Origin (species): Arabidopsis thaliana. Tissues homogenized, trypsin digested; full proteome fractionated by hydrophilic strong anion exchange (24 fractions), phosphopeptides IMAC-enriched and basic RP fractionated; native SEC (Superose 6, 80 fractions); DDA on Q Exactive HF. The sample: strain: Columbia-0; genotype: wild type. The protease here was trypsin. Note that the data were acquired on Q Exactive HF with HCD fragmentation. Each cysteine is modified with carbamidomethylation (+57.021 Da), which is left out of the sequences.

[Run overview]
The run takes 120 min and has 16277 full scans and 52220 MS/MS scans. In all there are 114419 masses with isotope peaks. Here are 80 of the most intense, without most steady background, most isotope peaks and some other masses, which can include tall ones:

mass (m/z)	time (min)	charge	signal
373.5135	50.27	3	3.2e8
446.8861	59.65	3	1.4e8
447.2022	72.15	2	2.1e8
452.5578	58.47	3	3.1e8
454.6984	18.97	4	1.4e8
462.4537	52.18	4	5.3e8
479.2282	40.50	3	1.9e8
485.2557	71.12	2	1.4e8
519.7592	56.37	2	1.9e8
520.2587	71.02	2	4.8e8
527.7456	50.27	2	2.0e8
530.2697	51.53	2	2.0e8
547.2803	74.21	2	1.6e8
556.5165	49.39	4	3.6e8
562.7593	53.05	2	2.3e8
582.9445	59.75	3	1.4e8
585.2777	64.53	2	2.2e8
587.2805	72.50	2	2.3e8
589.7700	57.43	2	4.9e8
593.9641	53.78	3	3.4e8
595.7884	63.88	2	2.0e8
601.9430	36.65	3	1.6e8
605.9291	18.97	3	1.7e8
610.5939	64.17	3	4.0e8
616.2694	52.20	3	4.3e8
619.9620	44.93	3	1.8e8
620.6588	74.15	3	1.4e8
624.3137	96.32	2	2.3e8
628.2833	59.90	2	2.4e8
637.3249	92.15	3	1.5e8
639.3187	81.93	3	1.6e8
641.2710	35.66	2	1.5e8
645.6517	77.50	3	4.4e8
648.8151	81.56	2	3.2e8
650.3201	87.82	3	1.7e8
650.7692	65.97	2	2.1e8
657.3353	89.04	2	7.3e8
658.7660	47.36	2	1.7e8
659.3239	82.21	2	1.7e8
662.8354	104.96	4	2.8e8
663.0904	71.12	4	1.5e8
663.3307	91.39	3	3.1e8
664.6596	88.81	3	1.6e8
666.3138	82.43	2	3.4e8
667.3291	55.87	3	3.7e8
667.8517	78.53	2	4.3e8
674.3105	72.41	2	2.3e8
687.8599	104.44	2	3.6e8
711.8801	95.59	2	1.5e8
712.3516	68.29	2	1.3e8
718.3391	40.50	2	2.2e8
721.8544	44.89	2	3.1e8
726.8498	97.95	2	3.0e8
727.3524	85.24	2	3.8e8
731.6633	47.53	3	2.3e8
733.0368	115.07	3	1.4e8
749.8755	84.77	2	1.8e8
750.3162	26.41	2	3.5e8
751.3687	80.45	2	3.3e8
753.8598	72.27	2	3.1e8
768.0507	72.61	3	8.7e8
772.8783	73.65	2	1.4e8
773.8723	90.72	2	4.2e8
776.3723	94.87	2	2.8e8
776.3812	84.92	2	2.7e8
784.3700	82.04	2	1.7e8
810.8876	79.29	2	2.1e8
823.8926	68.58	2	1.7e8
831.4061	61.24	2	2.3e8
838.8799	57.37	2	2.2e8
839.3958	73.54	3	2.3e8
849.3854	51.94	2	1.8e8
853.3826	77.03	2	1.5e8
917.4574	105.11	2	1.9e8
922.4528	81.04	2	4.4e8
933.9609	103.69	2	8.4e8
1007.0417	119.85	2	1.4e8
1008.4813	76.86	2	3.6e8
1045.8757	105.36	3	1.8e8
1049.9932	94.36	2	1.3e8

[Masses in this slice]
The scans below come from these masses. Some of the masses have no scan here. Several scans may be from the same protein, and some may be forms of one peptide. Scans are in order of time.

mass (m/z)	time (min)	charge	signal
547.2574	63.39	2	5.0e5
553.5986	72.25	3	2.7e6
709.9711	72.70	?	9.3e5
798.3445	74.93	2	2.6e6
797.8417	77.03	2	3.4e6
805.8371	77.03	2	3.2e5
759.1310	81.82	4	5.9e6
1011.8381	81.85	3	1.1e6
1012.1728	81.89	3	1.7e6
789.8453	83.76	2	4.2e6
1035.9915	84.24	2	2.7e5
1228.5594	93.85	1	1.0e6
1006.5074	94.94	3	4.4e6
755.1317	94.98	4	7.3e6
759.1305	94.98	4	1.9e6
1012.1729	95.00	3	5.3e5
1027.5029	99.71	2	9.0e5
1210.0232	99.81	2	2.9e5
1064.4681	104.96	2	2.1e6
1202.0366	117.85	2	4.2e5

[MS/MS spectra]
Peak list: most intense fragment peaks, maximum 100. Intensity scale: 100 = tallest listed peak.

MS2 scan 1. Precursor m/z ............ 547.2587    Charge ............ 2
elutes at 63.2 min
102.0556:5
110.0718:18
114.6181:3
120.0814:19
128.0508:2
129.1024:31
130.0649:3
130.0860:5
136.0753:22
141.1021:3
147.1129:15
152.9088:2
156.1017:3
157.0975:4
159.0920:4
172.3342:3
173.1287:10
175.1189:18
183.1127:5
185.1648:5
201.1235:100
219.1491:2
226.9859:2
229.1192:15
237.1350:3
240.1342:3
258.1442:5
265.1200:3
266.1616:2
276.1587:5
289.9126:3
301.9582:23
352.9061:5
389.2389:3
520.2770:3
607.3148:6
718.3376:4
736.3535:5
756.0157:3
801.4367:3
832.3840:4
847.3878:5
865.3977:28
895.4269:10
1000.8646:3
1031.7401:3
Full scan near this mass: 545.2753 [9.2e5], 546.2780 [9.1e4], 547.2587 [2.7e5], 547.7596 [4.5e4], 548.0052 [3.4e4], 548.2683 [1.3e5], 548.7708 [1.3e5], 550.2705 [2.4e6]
Sequence: DIEESMLEK (confidence 99%)
From: SAC3 family protein B (SAC3B, F4JAU2)
Peak labels:
immonium E: 102.0556
y1-H2O: 129.1024
y1-NH3: 130.0860
y1: 147.1129
a2: 201.1235
b2: 229.1192
y2-H2O: 258.1442
y2: 276.1587
y3: 389.2389
y4: 520.2770
y5: 607.3148
y6-H2O: 718.3376
y6: 736.3535
y7-H2O: 847.3878
y7: 865.3977

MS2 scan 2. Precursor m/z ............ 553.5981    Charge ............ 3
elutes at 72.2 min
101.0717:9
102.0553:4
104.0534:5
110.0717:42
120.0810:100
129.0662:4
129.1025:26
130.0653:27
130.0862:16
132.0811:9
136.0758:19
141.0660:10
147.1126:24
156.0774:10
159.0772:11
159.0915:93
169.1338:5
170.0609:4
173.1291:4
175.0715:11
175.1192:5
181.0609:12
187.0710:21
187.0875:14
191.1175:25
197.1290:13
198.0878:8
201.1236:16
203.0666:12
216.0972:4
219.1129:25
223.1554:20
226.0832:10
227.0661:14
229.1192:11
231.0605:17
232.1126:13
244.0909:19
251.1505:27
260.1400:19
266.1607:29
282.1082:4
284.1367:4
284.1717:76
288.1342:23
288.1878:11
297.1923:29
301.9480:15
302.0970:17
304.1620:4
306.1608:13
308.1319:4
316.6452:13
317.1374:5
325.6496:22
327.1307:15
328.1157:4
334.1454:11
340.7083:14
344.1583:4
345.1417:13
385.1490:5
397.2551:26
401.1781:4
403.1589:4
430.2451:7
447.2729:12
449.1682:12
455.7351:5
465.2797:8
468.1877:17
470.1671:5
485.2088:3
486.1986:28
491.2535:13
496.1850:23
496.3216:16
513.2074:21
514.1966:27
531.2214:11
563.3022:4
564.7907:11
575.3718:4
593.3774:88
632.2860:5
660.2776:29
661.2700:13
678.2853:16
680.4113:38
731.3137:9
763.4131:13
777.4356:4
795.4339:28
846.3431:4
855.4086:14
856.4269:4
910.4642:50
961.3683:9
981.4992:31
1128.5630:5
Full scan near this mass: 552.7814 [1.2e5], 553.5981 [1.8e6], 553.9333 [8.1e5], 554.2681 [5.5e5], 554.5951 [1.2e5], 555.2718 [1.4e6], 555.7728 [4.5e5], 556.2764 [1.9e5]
Sequence: QDTWFADDSPVIHK (confidence 99%)
From: Pectin acetylesterase 10 (PAE10, Q66GM8)
Peak labels:
a1: 101.0717
immonium H: 110.0717
immonium F: 120.0810
y1-H2O: 129.1025
y1-NH3: 130.0862
y1: 147.1126
int. AD-CO: 159.0772
immonium W: 159.0915
int. PV-CO: 169.1338
int. DS-CO: 175.0715
int. AD: 187.0710
int. FA-CO: 191.1175
int. PV: 197.1290
int. DS: 203.0666
a2: 216.0972
int. FA: 219.1129
int. IH-CO: 223.1554
b2-H2O: 226.0832
b2-NH3: 227.0661
int. DD: 231.0605
b2: 244.0909
int. IH: 251.1505
int. TW-CO: 260.1400
y2-H2O: 266.1607
y2: 284.1717
int. TW: 288.1342
y5++: 297.1923
int. ADD: 302.0970
b3-H2O: 327.1307
b3-NH3: 328.1157
y6++: 340.7083
b3: 345.1417
int. DTW-H2O: 385.1490
y3: 397.2551
int. DTW: 403.1589
int. PVIH: 447.2729
int. FADD: 449.1682
y8++: 455.7351
y9++: 491.2535
y4: 496.3216
b4-H2O: 513.2074
b4-NH3: 514.1966
b4: 531.2214
y10++: 564.7907
y5: 593.3774
b5-H2O: 660.2776
b5: 678.2853
y6: 680.4113
b6-H2O: 731.3137
y7: 795.4339
b7-H2O: 846.3431
y8: 910.4642
b8-H2O: 961.3683
y9: 981.4992
y10: 1128.5630

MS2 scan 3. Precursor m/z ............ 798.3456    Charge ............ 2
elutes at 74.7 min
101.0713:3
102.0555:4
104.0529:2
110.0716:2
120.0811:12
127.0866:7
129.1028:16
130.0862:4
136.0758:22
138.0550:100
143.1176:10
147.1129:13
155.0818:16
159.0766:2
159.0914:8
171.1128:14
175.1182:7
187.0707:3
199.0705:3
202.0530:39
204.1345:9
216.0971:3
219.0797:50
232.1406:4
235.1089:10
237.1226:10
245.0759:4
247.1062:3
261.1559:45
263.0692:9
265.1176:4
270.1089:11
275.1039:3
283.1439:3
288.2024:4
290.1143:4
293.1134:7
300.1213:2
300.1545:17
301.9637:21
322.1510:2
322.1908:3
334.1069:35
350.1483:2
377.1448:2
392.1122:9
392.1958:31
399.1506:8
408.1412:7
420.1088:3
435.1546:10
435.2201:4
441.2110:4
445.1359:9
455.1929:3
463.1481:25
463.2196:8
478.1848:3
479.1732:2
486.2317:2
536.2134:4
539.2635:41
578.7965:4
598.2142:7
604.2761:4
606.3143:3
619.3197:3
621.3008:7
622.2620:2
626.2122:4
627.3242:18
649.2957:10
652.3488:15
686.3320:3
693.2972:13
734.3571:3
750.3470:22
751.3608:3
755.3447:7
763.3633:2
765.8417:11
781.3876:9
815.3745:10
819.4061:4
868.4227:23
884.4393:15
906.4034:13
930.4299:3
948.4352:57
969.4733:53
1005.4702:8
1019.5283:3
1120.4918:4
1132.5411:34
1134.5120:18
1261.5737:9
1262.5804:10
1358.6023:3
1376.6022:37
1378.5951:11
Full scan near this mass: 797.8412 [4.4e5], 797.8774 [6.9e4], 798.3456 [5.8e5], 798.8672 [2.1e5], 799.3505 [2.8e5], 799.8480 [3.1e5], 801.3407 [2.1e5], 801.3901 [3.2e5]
Sequence: AM(ox)DEYTSEIFMGGK isolated at M+1 (confidence 99%)
From: Inositol-3-phosphate synthase isozyme 1 (IPS1, P42801) (or a close relative)
Peak labels:
immonium E: 102.0555
immonium M: 104.0529
immonium F: 120.0811
y1-H2O: 129.1028
y1-NH3: 130.0862
immonium Y: 136.0758
y1: 147.1129
b2-CH4SO: 155.0818
y2: 204.1345
b2: 219.0797
int. YT-CO: 237.1226
int. DE: 245.0759
int. YT-H2O: 247.1062
y3: 261.1559
int. M(ox)D: 263.0692
int. YT: 265.1176
b3-CH4SO: 270.1089
int. EY-H2O: 275.1039
int. EY: 293.1134
b3: 334.1069
int. M(ox)DE: 392.1122
y4: 392.1958
b4-CH4SO: 399.1506
int. DEY: 408.1412
a4: 435.1546
b4-H2O: 445.1359
b4: 463.1481
y5: 539.2635
a5: 598.2142
b5: 626.2122
y6: 652.3488
p-CH4SO++: 765.8417
y7: 781.3876
y8: 868.4227
y9: 969.4733
y10: 1132.5411
y11: 1261.5737
y11 isotope: 1262.5804
y12-H2O: 1358.6023
y12: 1376.6022

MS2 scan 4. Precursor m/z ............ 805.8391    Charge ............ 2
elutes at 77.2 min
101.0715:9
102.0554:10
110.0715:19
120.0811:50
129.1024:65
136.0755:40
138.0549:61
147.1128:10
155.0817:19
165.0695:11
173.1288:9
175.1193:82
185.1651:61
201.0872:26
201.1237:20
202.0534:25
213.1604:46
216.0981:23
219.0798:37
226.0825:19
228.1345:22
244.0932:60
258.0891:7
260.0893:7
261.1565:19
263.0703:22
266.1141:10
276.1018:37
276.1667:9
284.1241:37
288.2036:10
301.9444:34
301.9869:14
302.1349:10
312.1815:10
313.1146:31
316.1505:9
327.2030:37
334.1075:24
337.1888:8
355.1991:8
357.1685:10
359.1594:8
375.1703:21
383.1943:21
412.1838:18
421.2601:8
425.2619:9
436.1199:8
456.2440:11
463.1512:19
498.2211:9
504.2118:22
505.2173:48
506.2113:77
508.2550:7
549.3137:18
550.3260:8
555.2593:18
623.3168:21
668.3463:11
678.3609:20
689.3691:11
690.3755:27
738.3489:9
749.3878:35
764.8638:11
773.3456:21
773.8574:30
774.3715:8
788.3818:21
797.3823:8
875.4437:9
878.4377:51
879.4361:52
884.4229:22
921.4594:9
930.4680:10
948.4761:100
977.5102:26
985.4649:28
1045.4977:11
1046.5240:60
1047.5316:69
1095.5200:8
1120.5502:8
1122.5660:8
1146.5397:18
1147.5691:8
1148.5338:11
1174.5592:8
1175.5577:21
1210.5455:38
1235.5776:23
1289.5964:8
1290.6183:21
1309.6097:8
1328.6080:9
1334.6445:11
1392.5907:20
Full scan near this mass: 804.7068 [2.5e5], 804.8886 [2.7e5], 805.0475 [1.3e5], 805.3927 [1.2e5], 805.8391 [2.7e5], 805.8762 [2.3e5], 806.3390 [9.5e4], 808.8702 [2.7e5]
Sequence: AM(ox)DEYTSEIFM(ox)GGK (confidence 90%)
From: Inositol-3-phosphate synthase isozyme 1 (IPS1, P42801) (or a close relative)
Peak labels:
immonium E: 102.0554
immonium F: 120.0811
y1-H2O: 129.1024
immonium Y: 136.0755
y1: 147.1128
b2-CH4SO: 155.0817
b2: 219.0798
y3: 261.1565
b3: 334.1075
b4: 463.1512
y5: 555.2593
y6: 668.3463
y7: 797.3823
y8: 884.4229
y9: 985.4649
y10: 1148.5338
y12-CH4SO: 1328.6080
y12: 1392.5907

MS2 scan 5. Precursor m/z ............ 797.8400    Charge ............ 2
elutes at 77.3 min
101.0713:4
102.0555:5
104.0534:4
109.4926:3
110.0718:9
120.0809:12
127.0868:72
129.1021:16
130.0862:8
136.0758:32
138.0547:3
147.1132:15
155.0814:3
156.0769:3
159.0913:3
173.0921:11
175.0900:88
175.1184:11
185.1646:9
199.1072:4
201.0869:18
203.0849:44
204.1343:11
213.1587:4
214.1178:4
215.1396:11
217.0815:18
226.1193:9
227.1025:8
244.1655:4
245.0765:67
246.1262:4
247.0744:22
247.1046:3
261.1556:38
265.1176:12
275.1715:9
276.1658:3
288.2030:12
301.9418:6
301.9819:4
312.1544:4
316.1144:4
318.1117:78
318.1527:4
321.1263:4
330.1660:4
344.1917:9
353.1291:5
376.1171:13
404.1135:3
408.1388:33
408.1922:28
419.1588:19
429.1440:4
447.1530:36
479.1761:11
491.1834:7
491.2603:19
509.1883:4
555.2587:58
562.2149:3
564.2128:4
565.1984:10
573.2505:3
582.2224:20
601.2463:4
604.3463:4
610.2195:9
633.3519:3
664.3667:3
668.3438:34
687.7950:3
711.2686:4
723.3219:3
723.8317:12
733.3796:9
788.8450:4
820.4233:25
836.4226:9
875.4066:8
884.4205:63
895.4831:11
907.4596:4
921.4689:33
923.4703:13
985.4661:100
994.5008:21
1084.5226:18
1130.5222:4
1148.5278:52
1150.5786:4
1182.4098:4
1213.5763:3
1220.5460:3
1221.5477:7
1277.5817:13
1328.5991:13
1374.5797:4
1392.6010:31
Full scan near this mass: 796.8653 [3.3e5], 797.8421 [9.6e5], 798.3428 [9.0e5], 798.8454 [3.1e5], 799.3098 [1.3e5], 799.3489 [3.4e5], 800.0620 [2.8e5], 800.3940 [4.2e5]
Relative to scan 4, this peptide measures about 16.00 Da lighter. The peaks in common include scan 4's y1, y3, y5, y6, y8, y9, y10 and y12. Shifted by that mass: that scan's b2 to 203.0849, b3 to 318.1117, b4 to 447.1530.
Sequence: AMDEYTSEIFM(ox)GGK (confidence 99%)
From: Inositol-3-phosphate synthase isozyme 1 (IPS1, P42801) (or a close relative)
Peak labels:
immonium E: 102.0555
immonium M: 104.0534
immonium F: 120.0809
y1-H2O: 129.1021
y1-NH3: 130.0862
immonium Y: 136.0758
y1: 147.1132
a2: 175.0900
b2: 203.0849
y2: 204.1343
int. SE: 217.0815
int. DE: 245.0765
int. MD: 247.0744
y3: 261.1556
int. YT: 265.1176
int. SEI-H2O: 312.1544
b3: 318.1117
int. SEI: 330.1660
y4-CH4SO: 344.1917
int. MDE: 376.1171
int. DEY: 408.1388
y4: 408.1922
a4: 419.1588
b4-H2O: 429.1440
b4: 447.1530
y5-CH4SO: 491.2603
int. DEYT: 509.1883
y5: 555.2587
a5: 582.2224
y6-CH4SO: 604.3463
b5: 610.2195
y6: 668.3438
y12-H2O++: 687.7950
b6: 711.2686
p-H2O++: 788.8450
y8-CH4SO: 820.4233
y8: 884.4205
y9-CH4SO: 921.4689
y9: 985.4661
y10-H2O: 1130.5222
y10: 1148.5278
y11-CH4SO: 1213.5763
y11: 1277.5817
y12-CH4SO: 1328.5991
y12-H2O: 1374.5797
y12: 1392.6010
Likely also present: AEEDGVACVEFIAGK/2 at m/z 797.87, with b2 201.0869, y3 275.1715, b6 601.2463, y6 664.3667, y8 923.4703, y9 994.5008

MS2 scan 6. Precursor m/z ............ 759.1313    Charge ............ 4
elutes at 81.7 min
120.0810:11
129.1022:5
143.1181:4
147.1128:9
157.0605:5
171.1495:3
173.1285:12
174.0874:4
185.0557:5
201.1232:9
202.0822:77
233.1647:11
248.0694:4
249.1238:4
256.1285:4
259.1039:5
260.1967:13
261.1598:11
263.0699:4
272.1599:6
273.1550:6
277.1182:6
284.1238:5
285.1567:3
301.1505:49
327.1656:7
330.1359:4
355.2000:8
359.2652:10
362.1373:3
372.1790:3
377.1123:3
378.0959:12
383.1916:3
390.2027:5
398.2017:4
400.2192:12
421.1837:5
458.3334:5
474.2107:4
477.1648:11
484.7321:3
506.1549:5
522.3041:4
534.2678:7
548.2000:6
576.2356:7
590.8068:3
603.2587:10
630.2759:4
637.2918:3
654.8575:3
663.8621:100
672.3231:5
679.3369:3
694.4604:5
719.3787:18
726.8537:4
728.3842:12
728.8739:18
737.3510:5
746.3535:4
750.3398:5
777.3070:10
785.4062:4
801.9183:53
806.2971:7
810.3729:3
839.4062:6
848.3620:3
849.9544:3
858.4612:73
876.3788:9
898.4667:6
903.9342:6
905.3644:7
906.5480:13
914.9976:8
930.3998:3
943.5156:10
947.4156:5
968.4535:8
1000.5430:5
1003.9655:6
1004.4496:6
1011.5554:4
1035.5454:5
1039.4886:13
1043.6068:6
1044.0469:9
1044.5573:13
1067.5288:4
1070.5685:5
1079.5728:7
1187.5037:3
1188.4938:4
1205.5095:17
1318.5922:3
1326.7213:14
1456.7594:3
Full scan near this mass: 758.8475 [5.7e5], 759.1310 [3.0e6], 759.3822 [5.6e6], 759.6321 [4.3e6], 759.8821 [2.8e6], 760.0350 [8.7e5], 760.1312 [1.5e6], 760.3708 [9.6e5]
Sequence: SNVVDDM(ox)VASNGILFEPGEHPDHVVVIK (confidence 99%)
From: Inositol-3-phosphate synthase isozyme 1 (IPS1, P42801) (or a close relative)
Peak labels:
immonium F: 120.0810
y1-H2O: 129.1022
y1: 147.1128
a2: 174.0874
b2-NH3: 185.0557
b2: 202.0822
int. LF-CO: 233.1647
int. FE-CO: 249.1238
int. SNG: 259.1039
y2: 260.1967
int. LF: 261.1598
int. DM(ox): 263.0699
a3: 273.1550
int. FE: 277.1182
b3-NH3: 284.1238
int. NGI: 285.1567
b3: 301.1505
y3: 359.2652
int. DM(ox)V: 362.1373
int. DDM(ox): 378.0959
b4-NH3: 383.1916
int. LFE: 390.2027
b4: 400.2192
int. PGEH: 421.1837
y4: 458.3334
int. VDDM(ox): 477.1648
y9++: 522.3041
b6: 630.2759
y12-H2O++: 654.8575
y12++: 663.8621
y6: 694.4604
y13-H2O++: 719.3787
y13++: 728.3842
b7: 777.3070
y14++: 801.9183
y15-NH3++: 849.9544
y15++: 858.4612
b8: 876.3788
y8: 906.5480
y16++: 914.9976
y17++: 943.5156
b9: 947.4156
y18++: 1000.5430
y19-NH3++: 1035.5454
y9: 1043.6068
y19++: 1044.0469
y19++ isotope: 1044.5573
y20-H2O++: 1070.5685
y20++: 1079.5728
b12-H2O: 1187.5037
b12-NH3: 1188.4938
b12: 1205.5095
b13: 1318.5922
y12: 1326.7213

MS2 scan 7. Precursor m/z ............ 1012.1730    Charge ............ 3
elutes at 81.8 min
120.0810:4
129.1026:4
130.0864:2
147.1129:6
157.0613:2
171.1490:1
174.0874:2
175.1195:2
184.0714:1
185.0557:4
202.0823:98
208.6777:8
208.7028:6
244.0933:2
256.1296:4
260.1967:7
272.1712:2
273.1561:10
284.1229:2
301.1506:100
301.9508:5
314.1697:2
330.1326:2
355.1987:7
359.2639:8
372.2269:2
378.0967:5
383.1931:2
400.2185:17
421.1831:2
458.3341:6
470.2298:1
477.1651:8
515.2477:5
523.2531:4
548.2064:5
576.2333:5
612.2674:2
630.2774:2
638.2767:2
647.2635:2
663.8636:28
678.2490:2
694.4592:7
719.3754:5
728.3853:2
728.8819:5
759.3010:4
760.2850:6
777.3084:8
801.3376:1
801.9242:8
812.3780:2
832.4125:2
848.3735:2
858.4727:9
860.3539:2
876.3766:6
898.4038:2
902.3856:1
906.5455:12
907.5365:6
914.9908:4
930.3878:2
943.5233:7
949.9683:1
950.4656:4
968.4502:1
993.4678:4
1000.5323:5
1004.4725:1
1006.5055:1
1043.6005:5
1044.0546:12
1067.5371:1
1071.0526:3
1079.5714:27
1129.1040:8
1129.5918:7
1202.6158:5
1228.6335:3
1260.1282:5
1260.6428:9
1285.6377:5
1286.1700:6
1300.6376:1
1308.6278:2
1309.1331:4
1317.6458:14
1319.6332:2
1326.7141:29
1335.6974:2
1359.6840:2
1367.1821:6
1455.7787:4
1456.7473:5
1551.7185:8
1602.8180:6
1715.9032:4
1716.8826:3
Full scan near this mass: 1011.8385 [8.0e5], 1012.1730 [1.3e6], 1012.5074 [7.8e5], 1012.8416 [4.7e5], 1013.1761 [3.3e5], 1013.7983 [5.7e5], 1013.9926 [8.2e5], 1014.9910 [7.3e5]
Sequence: SNVVDDM(ox)VASNGILFEPGEHPDHVVVIK isolated at M+1 (confidence 99%)
From: Inositol-3-phosphate synthase isozyme 1 (IPS1, P42801) (or a close relative)
Peak labels:
immonium F: 120.0810
y1-H2O: 129.1026
y1-NH3: 130.0864
y1: 147.1129
a2: 174.0874
b2-H2O: 184.0714
b2-NH3: 185.0557
b2: 202.0823
y2: 260.1967
a3: 273.1561
b3-NH3: 284.1229
b3: 301.1506
int. VVD: 314.1697
int. VDD: 330.1326
y3: 359.2639
a4: 372.2269
int. DDM(ox): 378.0967
b4-NH3: 383.1931
b4: 400.2185
int. PGEH: 421.1831
y4: 458.3341
int. VDDM(ox): 477.1651
b5: 515.2477
b6-H2O: 612.2674
b6: 630.2774
y12++: 663.8636
y6: 694.4592
y13-H2O++: 719.3754
y13++: 728.3853
y13++ isotope: 728.8819
b7-H2O: 759.3010
b7-NH3: 760.2850
b7: 777.3084
y14++: 801.9242
b8-CH4SO: 812.3780
y15++: 858.4727
b8: 876.3766
y8: 906.5455
y16++: 914.9908
b9-NH3: 930.3878
y17++: 943.5233
y18++: 1000.5323
y9: 1043.6005
y19++: 1044.0546
y20-NH3++: 1071.0526
y20++: 1079.5714
y21++: 1129.1040
y22++: 1202.6158
y23++: 1260.1282
y24-H2O++: 1308.6278
y24-NH3++: 1309.1331
y24++: 1317.6458
y12: 1326.7141
y25++: 1367.1821
y13: 1455.7787
y14: 1602.8180
y15: 1715.9032

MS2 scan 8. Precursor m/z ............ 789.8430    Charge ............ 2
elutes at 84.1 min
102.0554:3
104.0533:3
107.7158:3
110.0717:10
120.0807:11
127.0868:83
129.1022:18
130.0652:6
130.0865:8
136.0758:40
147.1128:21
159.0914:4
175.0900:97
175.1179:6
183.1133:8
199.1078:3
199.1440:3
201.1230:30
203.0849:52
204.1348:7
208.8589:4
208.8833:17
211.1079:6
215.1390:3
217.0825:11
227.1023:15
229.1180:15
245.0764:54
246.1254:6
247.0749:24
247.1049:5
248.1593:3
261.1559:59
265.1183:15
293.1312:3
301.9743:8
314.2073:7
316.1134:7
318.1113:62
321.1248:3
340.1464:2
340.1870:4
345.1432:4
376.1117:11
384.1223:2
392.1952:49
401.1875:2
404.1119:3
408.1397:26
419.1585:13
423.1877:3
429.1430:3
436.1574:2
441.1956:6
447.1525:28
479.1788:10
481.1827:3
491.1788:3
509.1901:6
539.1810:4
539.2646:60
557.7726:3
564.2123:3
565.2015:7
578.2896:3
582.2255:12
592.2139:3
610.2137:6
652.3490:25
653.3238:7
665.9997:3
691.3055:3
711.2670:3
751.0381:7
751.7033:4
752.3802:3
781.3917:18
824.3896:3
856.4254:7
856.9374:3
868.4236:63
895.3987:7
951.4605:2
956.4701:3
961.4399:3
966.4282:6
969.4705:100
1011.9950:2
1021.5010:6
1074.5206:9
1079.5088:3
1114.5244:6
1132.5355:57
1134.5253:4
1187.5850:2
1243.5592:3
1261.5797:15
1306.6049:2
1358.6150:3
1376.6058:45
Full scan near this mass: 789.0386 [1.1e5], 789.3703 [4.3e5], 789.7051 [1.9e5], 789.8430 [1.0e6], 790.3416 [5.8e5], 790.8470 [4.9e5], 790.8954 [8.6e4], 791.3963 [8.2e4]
Against scan 5, the neutral mass is about 15.99 Da lighter. The peaks in common include scan 5's b2, b3, b4, b5, b6, y1, y2 and y3. Shifted by that mass: that scan's y4 to 392.1952, y5 to 539.2646, y6 to 652.3490, y8 to 868.4236, y9 to 969.4705.
Sequence: AMDEYTSEIFMGGK (confidence 99%)
From: Inositol-3-phosphate synthase isozyme 1 (IPS1, P42801) (or a close relative)
Peak labels:
immonium E: 102.0554
immonium M: 104.0533
immonium F: 120.0807
y1-H2O: 129.1022
y1-NH3: 130.0865
immonium Y: 136.0758
y1: 147.1128
a2: 175.0900
b2: 203.0849
y2: 204.1348
int. SE: 217.0825
int. DE: 245.0764
int. MD: 247.0749
y3: 261.1559
int. YT: 265.1183
b3: 318.1113
y4: 392.1952
int. DEY: 408.1397
a4: 419.1585
b4-H2O: 429.1430
b4: 447.1525
int. DEYT: 509.1901
int. MDEY: 539.1810
y5: 539.2646
a5: 582.2255
b5: 610.2137
y6: 652.3490
b6: 711.2670
y7: 781.3917
y8: 868.4236
y9-H2O: 951.4605
y9: 969.4705
y10-H2O: 1114.5244
y10: 1132.5355
y11-H2O: 1243.5592
y11: 1261.5797
y12: 1376.6058

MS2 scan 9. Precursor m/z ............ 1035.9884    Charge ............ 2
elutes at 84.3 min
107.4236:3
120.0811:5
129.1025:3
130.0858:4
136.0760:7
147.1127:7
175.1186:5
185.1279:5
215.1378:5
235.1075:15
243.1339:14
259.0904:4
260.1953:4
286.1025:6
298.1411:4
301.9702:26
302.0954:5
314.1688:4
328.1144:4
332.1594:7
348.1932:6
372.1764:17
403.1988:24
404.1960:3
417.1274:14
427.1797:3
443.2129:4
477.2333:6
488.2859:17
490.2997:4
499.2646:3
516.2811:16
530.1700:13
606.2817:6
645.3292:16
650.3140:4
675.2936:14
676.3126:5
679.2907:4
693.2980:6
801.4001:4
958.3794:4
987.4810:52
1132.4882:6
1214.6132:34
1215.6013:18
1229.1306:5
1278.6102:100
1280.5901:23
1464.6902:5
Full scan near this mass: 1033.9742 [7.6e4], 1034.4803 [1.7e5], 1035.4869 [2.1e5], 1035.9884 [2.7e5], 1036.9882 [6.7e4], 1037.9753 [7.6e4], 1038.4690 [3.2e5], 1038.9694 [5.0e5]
Sequence: YALEESVPEAAM(ox)ICTLEK isolated at M+1 (confidence 90%)
From: SAC3 family protein B (SAC3B, F4JAU2)
Peak labels:
y1-H2O: 129.1025
y1-NH3: 130.0858
immonium Y: 136.0760
y1: 147.1127
b2: 235.1075
int. PEA: 298.1411
int. ALE: 314.1688
b3: 348.1932
int. LEE: 372.1764
int. AAM(ox)I: 403.1988
int. ALEE: 443.2129
b4: 477.2333
b5: 606.2817
y5: 650.3140
b6-H2O: 675.2936
b6: 693.2980
y11-CH4SO: 1214.6132
y11: 1278.6102
y13: 1464.6902

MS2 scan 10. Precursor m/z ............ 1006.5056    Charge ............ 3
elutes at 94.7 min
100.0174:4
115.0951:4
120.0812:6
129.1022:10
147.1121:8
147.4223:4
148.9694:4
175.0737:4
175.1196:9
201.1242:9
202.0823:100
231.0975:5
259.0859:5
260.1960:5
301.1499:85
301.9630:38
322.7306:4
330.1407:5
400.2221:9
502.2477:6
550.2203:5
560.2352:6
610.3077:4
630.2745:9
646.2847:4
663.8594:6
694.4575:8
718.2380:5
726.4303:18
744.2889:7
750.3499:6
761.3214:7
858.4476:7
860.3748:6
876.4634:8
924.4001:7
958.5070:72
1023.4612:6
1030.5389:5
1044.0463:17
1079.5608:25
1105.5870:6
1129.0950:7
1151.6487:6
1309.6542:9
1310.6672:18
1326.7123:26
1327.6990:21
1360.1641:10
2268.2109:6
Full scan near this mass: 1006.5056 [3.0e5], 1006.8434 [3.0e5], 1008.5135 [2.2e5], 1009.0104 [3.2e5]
Relative to scan 6, the neutral mass is about 16.00 Da lighter. Recurring here: that scan's y1, y2, y6, y12, y12++, y15++, y19++ and y20++. Moved by the same mass: scan 6's b7 to 761.3214, b8 to 860.3748.
Sequence: SNVVDDMVASNGILFEPGEHPDHVVVIK (confidence 90%)
From: Inositol-3-phosphate synthase isozyme 1 (IPS1, P42801) (or a close relative)
Peak labels:
immonium F: 120.0812
y1-H2O: 129.1022
y1: 147.1121
b2: 202.0823
y2: 260.1960
b3: 301.1499
int. ASNG: 330.1407
b4: 400.2221
b6: 630.2745
y12++: 663.8594
y6: 694.4575
b7-NH3: 744.2889
b7: 761.3214
y15++: 858.4476
b8: 860.3748
y19++: 1044.0463
y20++: 1079.5608
y21++: 1129.0950
y24++: 1309.6542
y12: 1326.7123

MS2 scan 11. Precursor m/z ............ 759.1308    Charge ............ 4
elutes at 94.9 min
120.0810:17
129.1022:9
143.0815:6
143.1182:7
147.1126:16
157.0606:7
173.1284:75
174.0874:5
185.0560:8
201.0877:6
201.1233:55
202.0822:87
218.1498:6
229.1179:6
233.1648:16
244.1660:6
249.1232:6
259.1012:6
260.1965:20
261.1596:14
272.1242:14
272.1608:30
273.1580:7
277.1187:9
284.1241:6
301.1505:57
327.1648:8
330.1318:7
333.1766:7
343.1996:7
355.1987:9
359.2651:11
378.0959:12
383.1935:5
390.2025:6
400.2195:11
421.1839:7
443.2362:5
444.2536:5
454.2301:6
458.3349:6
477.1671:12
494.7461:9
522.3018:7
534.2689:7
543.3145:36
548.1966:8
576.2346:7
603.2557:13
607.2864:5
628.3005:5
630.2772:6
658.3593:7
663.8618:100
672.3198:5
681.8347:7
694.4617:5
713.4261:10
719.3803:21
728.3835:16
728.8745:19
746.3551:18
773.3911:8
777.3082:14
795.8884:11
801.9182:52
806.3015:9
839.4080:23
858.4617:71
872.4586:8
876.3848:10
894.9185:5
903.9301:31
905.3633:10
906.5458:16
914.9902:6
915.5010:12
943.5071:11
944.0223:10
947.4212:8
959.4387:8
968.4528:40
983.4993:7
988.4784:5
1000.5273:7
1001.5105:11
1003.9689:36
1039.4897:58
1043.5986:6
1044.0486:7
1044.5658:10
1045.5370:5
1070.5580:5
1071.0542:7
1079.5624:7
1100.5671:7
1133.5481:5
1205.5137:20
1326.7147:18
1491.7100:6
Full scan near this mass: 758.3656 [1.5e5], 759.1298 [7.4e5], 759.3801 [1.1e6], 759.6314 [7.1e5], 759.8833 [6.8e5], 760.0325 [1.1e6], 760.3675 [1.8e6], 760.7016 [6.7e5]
Same precursor as scan 6, but 13 min later. Recurring here: that scan's y12++, y13++, y14++, y15++, y17++, y18++, y19++ and y20++.
Sequence: SNVVDDM(ox)VASNGILFEPGEHPDHVVVIK (confidence 99%)
From: Inositol-3-phosphate synthase isozyme 1 (IPS1, P42801) (or a close relative)
Peak labels:
immonium F: 120.0810
y1-H2O: 129.1022
y1: 147.1126
a2: 174.0874
b2-NH3: 185.0560
b2: 202.0822
int. LF-CO: 233.1648
int. FE-CO: 249.1232
int. SNG: 259.1012
y2: 260.1965
int. LF: 261.1596
a3: 273.1580
int. FE: 277.1187
b3-NH3: 284.1241
b3: 301.1505
int. VDD: 330.1318
y3: 359.2651
int. DDM(ox): 378.0959
b4-NH3: 383.1935
int. LFE: 390.2025
b4: 400.2195
int. PGEH: 421.1839
y4: 458.3349
int. VDDM(ox): 477.1671
y9++: 522.3018
b6: 630.2772
y12++: 663.8618
y6: 694.4617
y13-H2O++: 719.3803
y13++: 728.3835
b7: 777.3082
y14++: 801.9182
y15++: 858.4617
b8: 876.3848
y8: 906.5458
y17++: 943.5071
b9: 947.4212
y18++: 1000.5273
y9: 1043.5986
y19++: 1044.0486
y20-H2O++: 1070.5580
y20-NH3++: 1071.0542
y20++: 1079.5624
b12: 1205.5137
y12: 1326.7147
Likely also present: SLAAEESVEFDVEVDNSGRPK/3 at m/z 760.03, with b2 201.1233, y2 244.1660, b3 272.1608, b4 343.1996, y6 658.3593, y7 773.3911, y8 872.4586, y10 1100.5671, y13 1491.7100

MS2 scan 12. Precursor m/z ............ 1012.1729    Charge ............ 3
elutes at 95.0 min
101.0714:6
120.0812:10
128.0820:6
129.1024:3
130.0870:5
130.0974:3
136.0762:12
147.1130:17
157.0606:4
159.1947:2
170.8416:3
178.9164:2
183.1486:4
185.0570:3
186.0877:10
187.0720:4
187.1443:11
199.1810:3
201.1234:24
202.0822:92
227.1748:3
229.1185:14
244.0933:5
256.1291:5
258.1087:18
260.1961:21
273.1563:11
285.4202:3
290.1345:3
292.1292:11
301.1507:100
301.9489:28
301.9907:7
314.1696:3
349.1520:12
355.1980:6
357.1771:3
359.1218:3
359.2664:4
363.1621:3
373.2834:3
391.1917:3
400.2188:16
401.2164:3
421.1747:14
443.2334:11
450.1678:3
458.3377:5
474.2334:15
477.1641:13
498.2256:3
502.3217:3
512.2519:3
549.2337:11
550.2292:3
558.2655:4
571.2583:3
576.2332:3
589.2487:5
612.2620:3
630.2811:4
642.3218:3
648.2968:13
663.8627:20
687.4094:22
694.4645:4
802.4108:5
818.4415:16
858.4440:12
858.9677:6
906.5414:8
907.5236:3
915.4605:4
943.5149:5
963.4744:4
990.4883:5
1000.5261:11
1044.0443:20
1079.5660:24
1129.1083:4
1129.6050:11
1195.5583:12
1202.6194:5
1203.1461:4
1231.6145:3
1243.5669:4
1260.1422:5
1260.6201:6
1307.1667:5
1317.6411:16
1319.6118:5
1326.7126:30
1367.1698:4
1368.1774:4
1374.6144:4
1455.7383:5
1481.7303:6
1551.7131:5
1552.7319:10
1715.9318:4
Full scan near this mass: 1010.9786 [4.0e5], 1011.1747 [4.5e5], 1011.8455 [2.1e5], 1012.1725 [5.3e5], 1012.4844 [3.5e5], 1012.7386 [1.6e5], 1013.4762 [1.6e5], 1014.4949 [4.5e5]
Sequence: SNVVDDM(ox)VASNGILFEPGEHPDHVVVIK isolated at M+1 (confidence 99%)
From: Inositol-3-phosphate synthase isozyme 1 (IPS1, P42801) (or a close relative)
Peak labels:
immonium F: 120.0812
y1-H2O: 129.1024
y1-NH3: 130.0870
y1: 147.1130
b2-NH3: 185.0570
int. GE: 187.0720
int. IL-CO: 199.1810
b2: 202.0822
int. IL: 227.1748
y2: 260.1961
a3: 273.1563
b3: 301.1507
int. VVD: 314.1696
y3: 359.2664
b4: 400.2188
y4: 458.3377
int. VDDM(ox): 477.1641
b5-NH3: 498.2256
b6-H2O: 612.2620
b6: 630.2811
y12++: 663.8627
y6: 694.4645
y15++: 858.4440
y8: 906.5414
y17++: 943.5149
y18++: 1000.5261
y19++: 1044.0443
y20++: 1079.5660
y21++: 1129.1083
y21++ isotope: 1129.6050
y22++: 1202.6194
y23++: 1260.1422
y24++: 1317.6411
y12: 1326.7126
y25++: 1367.1698
y13: 1455.7383
y15: 1715.9318

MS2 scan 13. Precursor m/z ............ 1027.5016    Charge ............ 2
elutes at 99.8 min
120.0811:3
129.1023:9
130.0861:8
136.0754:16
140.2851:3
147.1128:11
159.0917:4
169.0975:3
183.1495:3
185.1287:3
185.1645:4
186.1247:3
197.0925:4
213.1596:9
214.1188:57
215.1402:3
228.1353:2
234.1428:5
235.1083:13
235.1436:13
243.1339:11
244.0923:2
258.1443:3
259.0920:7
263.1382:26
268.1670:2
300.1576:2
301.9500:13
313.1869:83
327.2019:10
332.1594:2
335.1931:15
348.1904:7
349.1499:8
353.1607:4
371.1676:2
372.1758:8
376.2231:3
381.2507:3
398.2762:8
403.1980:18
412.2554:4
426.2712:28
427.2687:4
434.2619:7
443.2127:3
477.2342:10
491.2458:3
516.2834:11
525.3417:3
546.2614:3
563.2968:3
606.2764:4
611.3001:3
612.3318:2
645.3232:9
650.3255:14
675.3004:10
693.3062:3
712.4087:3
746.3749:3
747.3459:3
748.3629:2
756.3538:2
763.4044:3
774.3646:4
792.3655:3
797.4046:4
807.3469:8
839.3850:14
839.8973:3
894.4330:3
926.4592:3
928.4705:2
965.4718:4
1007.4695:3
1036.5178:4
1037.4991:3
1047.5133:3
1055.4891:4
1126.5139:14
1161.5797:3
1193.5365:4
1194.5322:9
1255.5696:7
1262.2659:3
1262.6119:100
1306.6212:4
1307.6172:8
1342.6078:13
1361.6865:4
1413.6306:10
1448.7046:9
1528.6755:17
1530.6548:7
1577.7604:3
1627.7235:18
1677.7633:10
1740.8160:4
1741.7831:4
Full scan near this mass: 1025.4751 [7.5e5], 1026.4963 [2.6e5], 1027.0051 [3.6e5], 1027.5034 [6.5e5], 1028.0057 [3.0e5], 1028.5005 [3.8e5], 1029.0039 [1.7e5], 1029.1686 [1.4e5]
Sequence: YALEESVPEAAMICTLEK (confidence 90%)
From: SAC3 family protein B (SAC3B, F4JAU2)
Peak labels:
y1-H2O: 129.1023
y1-NH3: 130.0861
immonium Y: 136.0754
y1: 147.1128
b2: 235.1083
y2-H2O: 258.1443
b3: 348.1904
int. LEE: 372.1758
int. ALEE: 443.2127
b4: 477.2342
b5: 606.2764
y5: 650.3255
b6-H2O: 675.3004
b6: 693.3062
y6-NH3: 746.3749
y6: 763.4044
b7-H2O: 774.3646
b7: 792.3655
y7: 894.4330
y8: 965.4718
y9: 1036.5178
y11: 1262.6119
y12: 1361.6865
y13: 1448.7046
y14: 1577.7604
Likely also present: VNVIVDASEAEEFSEVTSK/2 at m/z 1027.00, with b2 214.1188, y2 234.1428, b3 313.1869, y3 335.1931, b4 426.2712, y4 434.2619, b5 525.3417, y7 797.4046, y9 1055.4891, y11 1255.5696, y12 1342.6078, y13 1413.6306, y15 1627.7235, y16 1740.8160

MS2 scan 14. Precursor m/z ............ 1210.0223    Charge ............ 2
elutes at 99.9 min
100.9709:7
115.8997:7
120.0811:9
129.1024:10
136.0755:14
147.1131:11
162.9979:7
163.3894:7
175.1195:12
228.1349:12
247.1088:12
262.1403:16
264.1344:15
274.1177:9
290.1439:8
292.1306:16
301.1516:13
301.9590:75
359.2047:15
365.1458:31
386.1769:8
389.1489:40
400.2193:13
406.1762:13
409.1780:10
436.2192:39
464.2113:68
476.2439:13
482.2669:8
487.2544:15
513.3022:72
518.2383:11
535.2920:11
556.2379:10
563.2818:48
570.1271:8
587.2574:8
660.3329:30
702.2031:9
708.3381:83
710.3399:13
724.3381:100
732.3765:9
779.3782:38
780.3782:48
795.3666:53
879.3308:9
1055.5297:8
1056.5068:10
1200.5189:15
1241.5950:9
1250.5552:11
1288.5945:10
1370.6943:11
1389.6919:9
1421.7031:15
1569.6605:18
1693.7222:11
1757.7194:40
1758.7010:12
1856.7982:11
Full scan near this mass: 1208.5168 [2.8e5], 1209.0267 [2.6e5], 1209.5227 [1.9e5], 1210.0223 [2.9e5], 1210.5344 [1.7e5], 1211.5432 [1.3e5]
Sequence: YSNVVVGMNDTM(ox)ENLMESVDR (confidence 50%); or YSNVVVGMNDTMENLM(ox)ESVDR (confidence 35%)
From: Inositol-3-phosphate synthase isozyme 1 (IPS1, P42801)
Peak labels (best match):
immonium Y: 136.0755
y1: 175.1195
y2: 290.1439
int. SNV: 301.1516
b3: 365.1458
int. SNVV: 400.2193
a4: 436.2192
b4: 464.2113
y4: 476.2439
a5: 535.2920
b5: 563.2818
y13: 1569.6605
y15-CH4SO: 1693.7222
y15: 1757.7194
y16: 1856.7982

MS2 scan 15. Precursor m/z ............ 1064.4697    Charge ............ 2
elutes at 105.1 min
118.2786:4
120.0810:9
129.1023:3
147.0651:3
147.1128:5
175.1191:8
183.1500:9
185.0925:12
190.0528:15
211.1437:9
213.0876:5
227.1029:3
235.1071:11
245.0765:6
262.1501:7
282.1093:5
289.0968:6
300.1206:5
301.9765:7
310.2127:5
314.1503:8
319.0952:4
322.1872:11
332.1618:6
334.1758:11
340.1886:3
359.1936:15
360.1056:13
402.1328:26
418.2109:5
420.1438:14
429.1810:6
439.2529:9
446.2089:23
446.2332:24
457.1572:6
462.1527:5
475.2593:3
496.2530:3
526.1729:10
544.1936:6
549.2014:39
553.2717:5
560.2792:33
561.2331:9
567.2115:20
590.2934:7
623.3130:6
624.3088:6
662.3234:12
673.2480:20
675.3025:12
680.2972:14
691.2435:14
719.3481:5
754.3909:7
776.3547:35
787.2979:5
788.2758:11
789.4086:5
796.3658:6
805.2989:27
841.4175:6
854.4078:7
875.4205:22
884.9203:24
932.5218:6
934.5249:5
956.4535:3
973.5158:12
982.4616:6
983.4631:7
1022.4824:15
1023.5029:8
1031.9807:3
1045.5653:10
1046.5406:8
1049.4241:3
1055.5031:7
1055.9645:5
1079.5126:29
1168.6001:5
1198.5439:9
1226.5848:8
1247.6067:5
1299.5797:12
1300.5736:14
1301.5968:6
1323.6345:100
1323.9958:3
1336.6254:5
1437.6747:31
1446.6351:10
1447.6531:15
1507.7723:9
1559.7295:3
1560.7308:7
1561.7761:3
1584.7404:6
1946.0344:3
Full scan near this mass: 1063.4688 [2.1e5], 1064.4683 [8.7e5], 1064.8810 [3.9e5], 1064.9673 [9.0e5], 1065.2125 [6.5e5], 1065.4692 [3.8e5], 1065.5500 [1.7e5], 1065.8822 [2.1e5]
Sequence: DEDPSFNPFGFVTDNPSSR (confidence 99%)
From: hypothetical protein (At1g52510, A0A178W824)
Peak labels:
immonium F: 120.0810
y1: 175.1191
int. PS: 185.0925
int. DP: 213.0876
int. SF: 235.1071
b2: 245.0765
y2: 262.1501
int. DPS-H2O: 282.1093
int. DPS: 300.1206
y3-NH3: 332.1618
b3: 360.1056
y4: 446.2332
b4: 457.1572
b5-H2O: 526.1729
b5: 544.1936
y5: 560.2792
y12++: 662.3234
b6-H2O: 673.2480
y6: 675.3025
y13++: 719.3481
y7: 776.3547
b7-H2O: 787.2979
b7-NH3: 788.2758
b7: 805.2989
y8: 875.4205
y16++: 884.9203
y9: 1022.4824
b9: 1049.4241
p-NH3++: 1055.9645
y10: 1079.5126
y11: 1226.5848
y12: 1323.6345
y13: 1437.6747
y14: 1584.7404

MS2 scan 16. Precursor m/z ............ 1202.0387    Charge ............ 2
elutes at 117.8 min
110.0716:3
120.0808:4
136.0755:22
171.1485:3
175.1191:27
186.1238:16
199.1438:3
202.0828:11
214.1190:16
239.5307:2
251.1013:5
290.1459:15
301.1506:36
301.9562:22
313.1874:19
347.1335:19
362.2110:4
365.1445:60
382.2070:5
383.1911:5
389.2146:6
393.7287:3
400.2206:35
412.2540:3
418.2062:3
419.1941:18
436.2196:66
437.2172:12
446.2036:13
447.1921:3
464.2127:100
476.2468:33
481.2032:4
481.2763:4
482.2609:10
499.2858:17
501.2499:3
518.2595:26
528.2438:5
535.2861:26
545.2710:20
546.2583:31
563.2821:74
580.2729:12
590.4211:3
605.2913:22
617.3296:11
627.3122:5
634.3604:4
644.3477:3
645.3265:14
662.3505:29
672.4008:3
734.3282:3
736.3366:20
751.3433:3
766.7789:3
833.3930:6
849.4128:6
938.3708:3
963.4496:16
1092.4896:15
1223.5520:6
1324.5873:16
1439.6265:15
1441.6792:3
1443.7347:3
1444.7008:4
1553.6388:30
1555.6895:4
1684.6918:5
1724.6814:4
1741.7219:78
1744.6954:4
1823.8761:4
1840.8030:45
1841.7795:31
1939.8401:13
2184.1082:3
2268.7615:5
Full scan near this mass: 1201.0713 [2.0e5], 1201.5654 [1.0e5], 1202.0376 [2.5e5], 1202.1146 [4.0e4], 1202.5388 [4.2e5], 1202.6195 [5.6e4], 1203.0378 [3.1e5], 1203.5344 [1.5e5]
Sequence: YSNVVVGMNDTMENLMESVDR (confidence 99%)
From: Inositol-3-phosphate synthase isozyme 1 (IPS1, P42801)
Peak labels:
immonium Y: 136.0755
int. VV-CO: 171.1485
y1: 175.1191
int. NV-CO: 186.1238
int. VV: 199.1438
int. SN: 202.0828
int. NV: 214.1190
b2: 251.1013
y2: 290.1459
int. SNV: 301.1506
int. NVV: 313.1874
b3-H2O: 347.1335
b3: 365.1445
y3: 389.2146
int. SNVV: 400.2206
int. NVVV: 412.2540
a4: 436.2196
b4-H2O: 446.2036
b4-NH3: 447.1921
b4: 464.2127
y4: 476.2468
a5: 535.2861
b5-H2O: 545.2710
b5-NH3: 546.2583
b5: 563.2821
y5: 605.2913
a6: 634.3604
b6-H2O: 644.3477
b6-NH3: 645.3265
b6: 662.3505
y6: 736.3366
b8-NH3: 833.3930
y7: 849.4128
y8: 963.4496
y9: 1092.4896
y10: 1223.5520
y11: 1324.5873
y12: 1439.6265
y13: 1553.6388
y14: 1684.6918
y15-NH3: 1724.6814
y15: 1741.7219
y16: 1840.8030
y17: 1939.8401

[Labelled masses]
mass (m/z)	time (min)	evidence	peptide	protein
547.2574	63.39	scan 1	DIEESMLEK	SAC3B
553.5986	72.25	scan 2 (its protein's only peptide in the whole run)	QDTWFADDSPVIHK	PAE10 (rests on one peptide)
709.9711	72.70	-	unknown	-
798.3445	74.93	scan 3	AM(ox)DEYTSEIFMGGK isolated at M+1	IPS1 (or a close relative)
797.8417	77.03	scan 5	AMDEYTSEIFM(ox)GGK	IPS1 (or a close relative)
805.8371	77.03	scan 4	AM(ox)DEYTSEIFM(ox)GGK	IPS1 (or a close relative)
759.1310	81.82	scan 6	SNVVDDM(ox)VASNGILFEPGEHPDHVVVIK	IPS1 (or a close relative)
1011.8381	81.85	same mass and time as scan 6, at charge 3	SNVVDDM(ox)VASNGILFEPGEHPDHVVVIK	IPS1 (or a close relative)
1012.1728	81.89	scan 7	SNVVDDM(ox)VASNGILFEPGEHPDHVVVIK isolated at M+1	IPS1 (or a close relative)
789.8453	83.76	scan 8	AMDEYTSEIFMGGK	IPS1 (or a close relative)
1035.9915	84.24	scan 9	YALEESVPEAAM(ox)ICTLEK isolated at M+1	SAC3B
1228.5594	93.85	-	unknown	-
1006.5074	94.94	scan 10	SNVVDDMVASNGILFEPGEHPDHVVVIK	IPS1 (or a close relative)
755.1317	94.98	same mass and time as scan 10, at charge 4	SNVVDDMVASNGILFEPGEHPDHVVVIK	IPS1 (or a close relative)
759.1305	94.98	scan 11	SNVVDDM(ox)VASNGILFEPGEHPDHVVVIK	IPS1 (or a close relative)
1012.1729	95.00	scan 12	SNVVDDM(ox)VASNGILFEPGEHPDHVVVIK isolated at M+1	IPS1 (or a close relative)
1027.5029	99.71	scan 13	YALEESVPEAAMICTLEK	SAC3B
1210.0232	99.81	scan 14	YSNVVVGMNDTM(ox)ENLMESVDR (site uncertain)	IPS1
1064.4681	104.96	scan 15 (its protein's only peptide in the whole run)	DEDPSFNPFGFVTDNPSSR	hypothetical protein (A0A178W824) (rests on one peptide)
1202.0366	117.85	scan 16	YSNVVVGMNDTMENLMESVDR	IPS1

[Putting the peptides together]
- Scans 1, 9 and 13: 2 peptides of SAC3 family protein B (SAC3B, F4JAU2). These scans cover residues 1008-1025 and 1623-1631 of its 1697 residues.
- Scans 3, 4, 5, 6, 7, 8, 10, 11, 12, 14 and 16: 3 peptides of Inositol-3-phosphate synthase isozyme 1 (IPS1, P42801). These scans cover residues 237-257, 361-388 and 399-412 of its 511 residues. 2 of the peptides could also come from a close relative.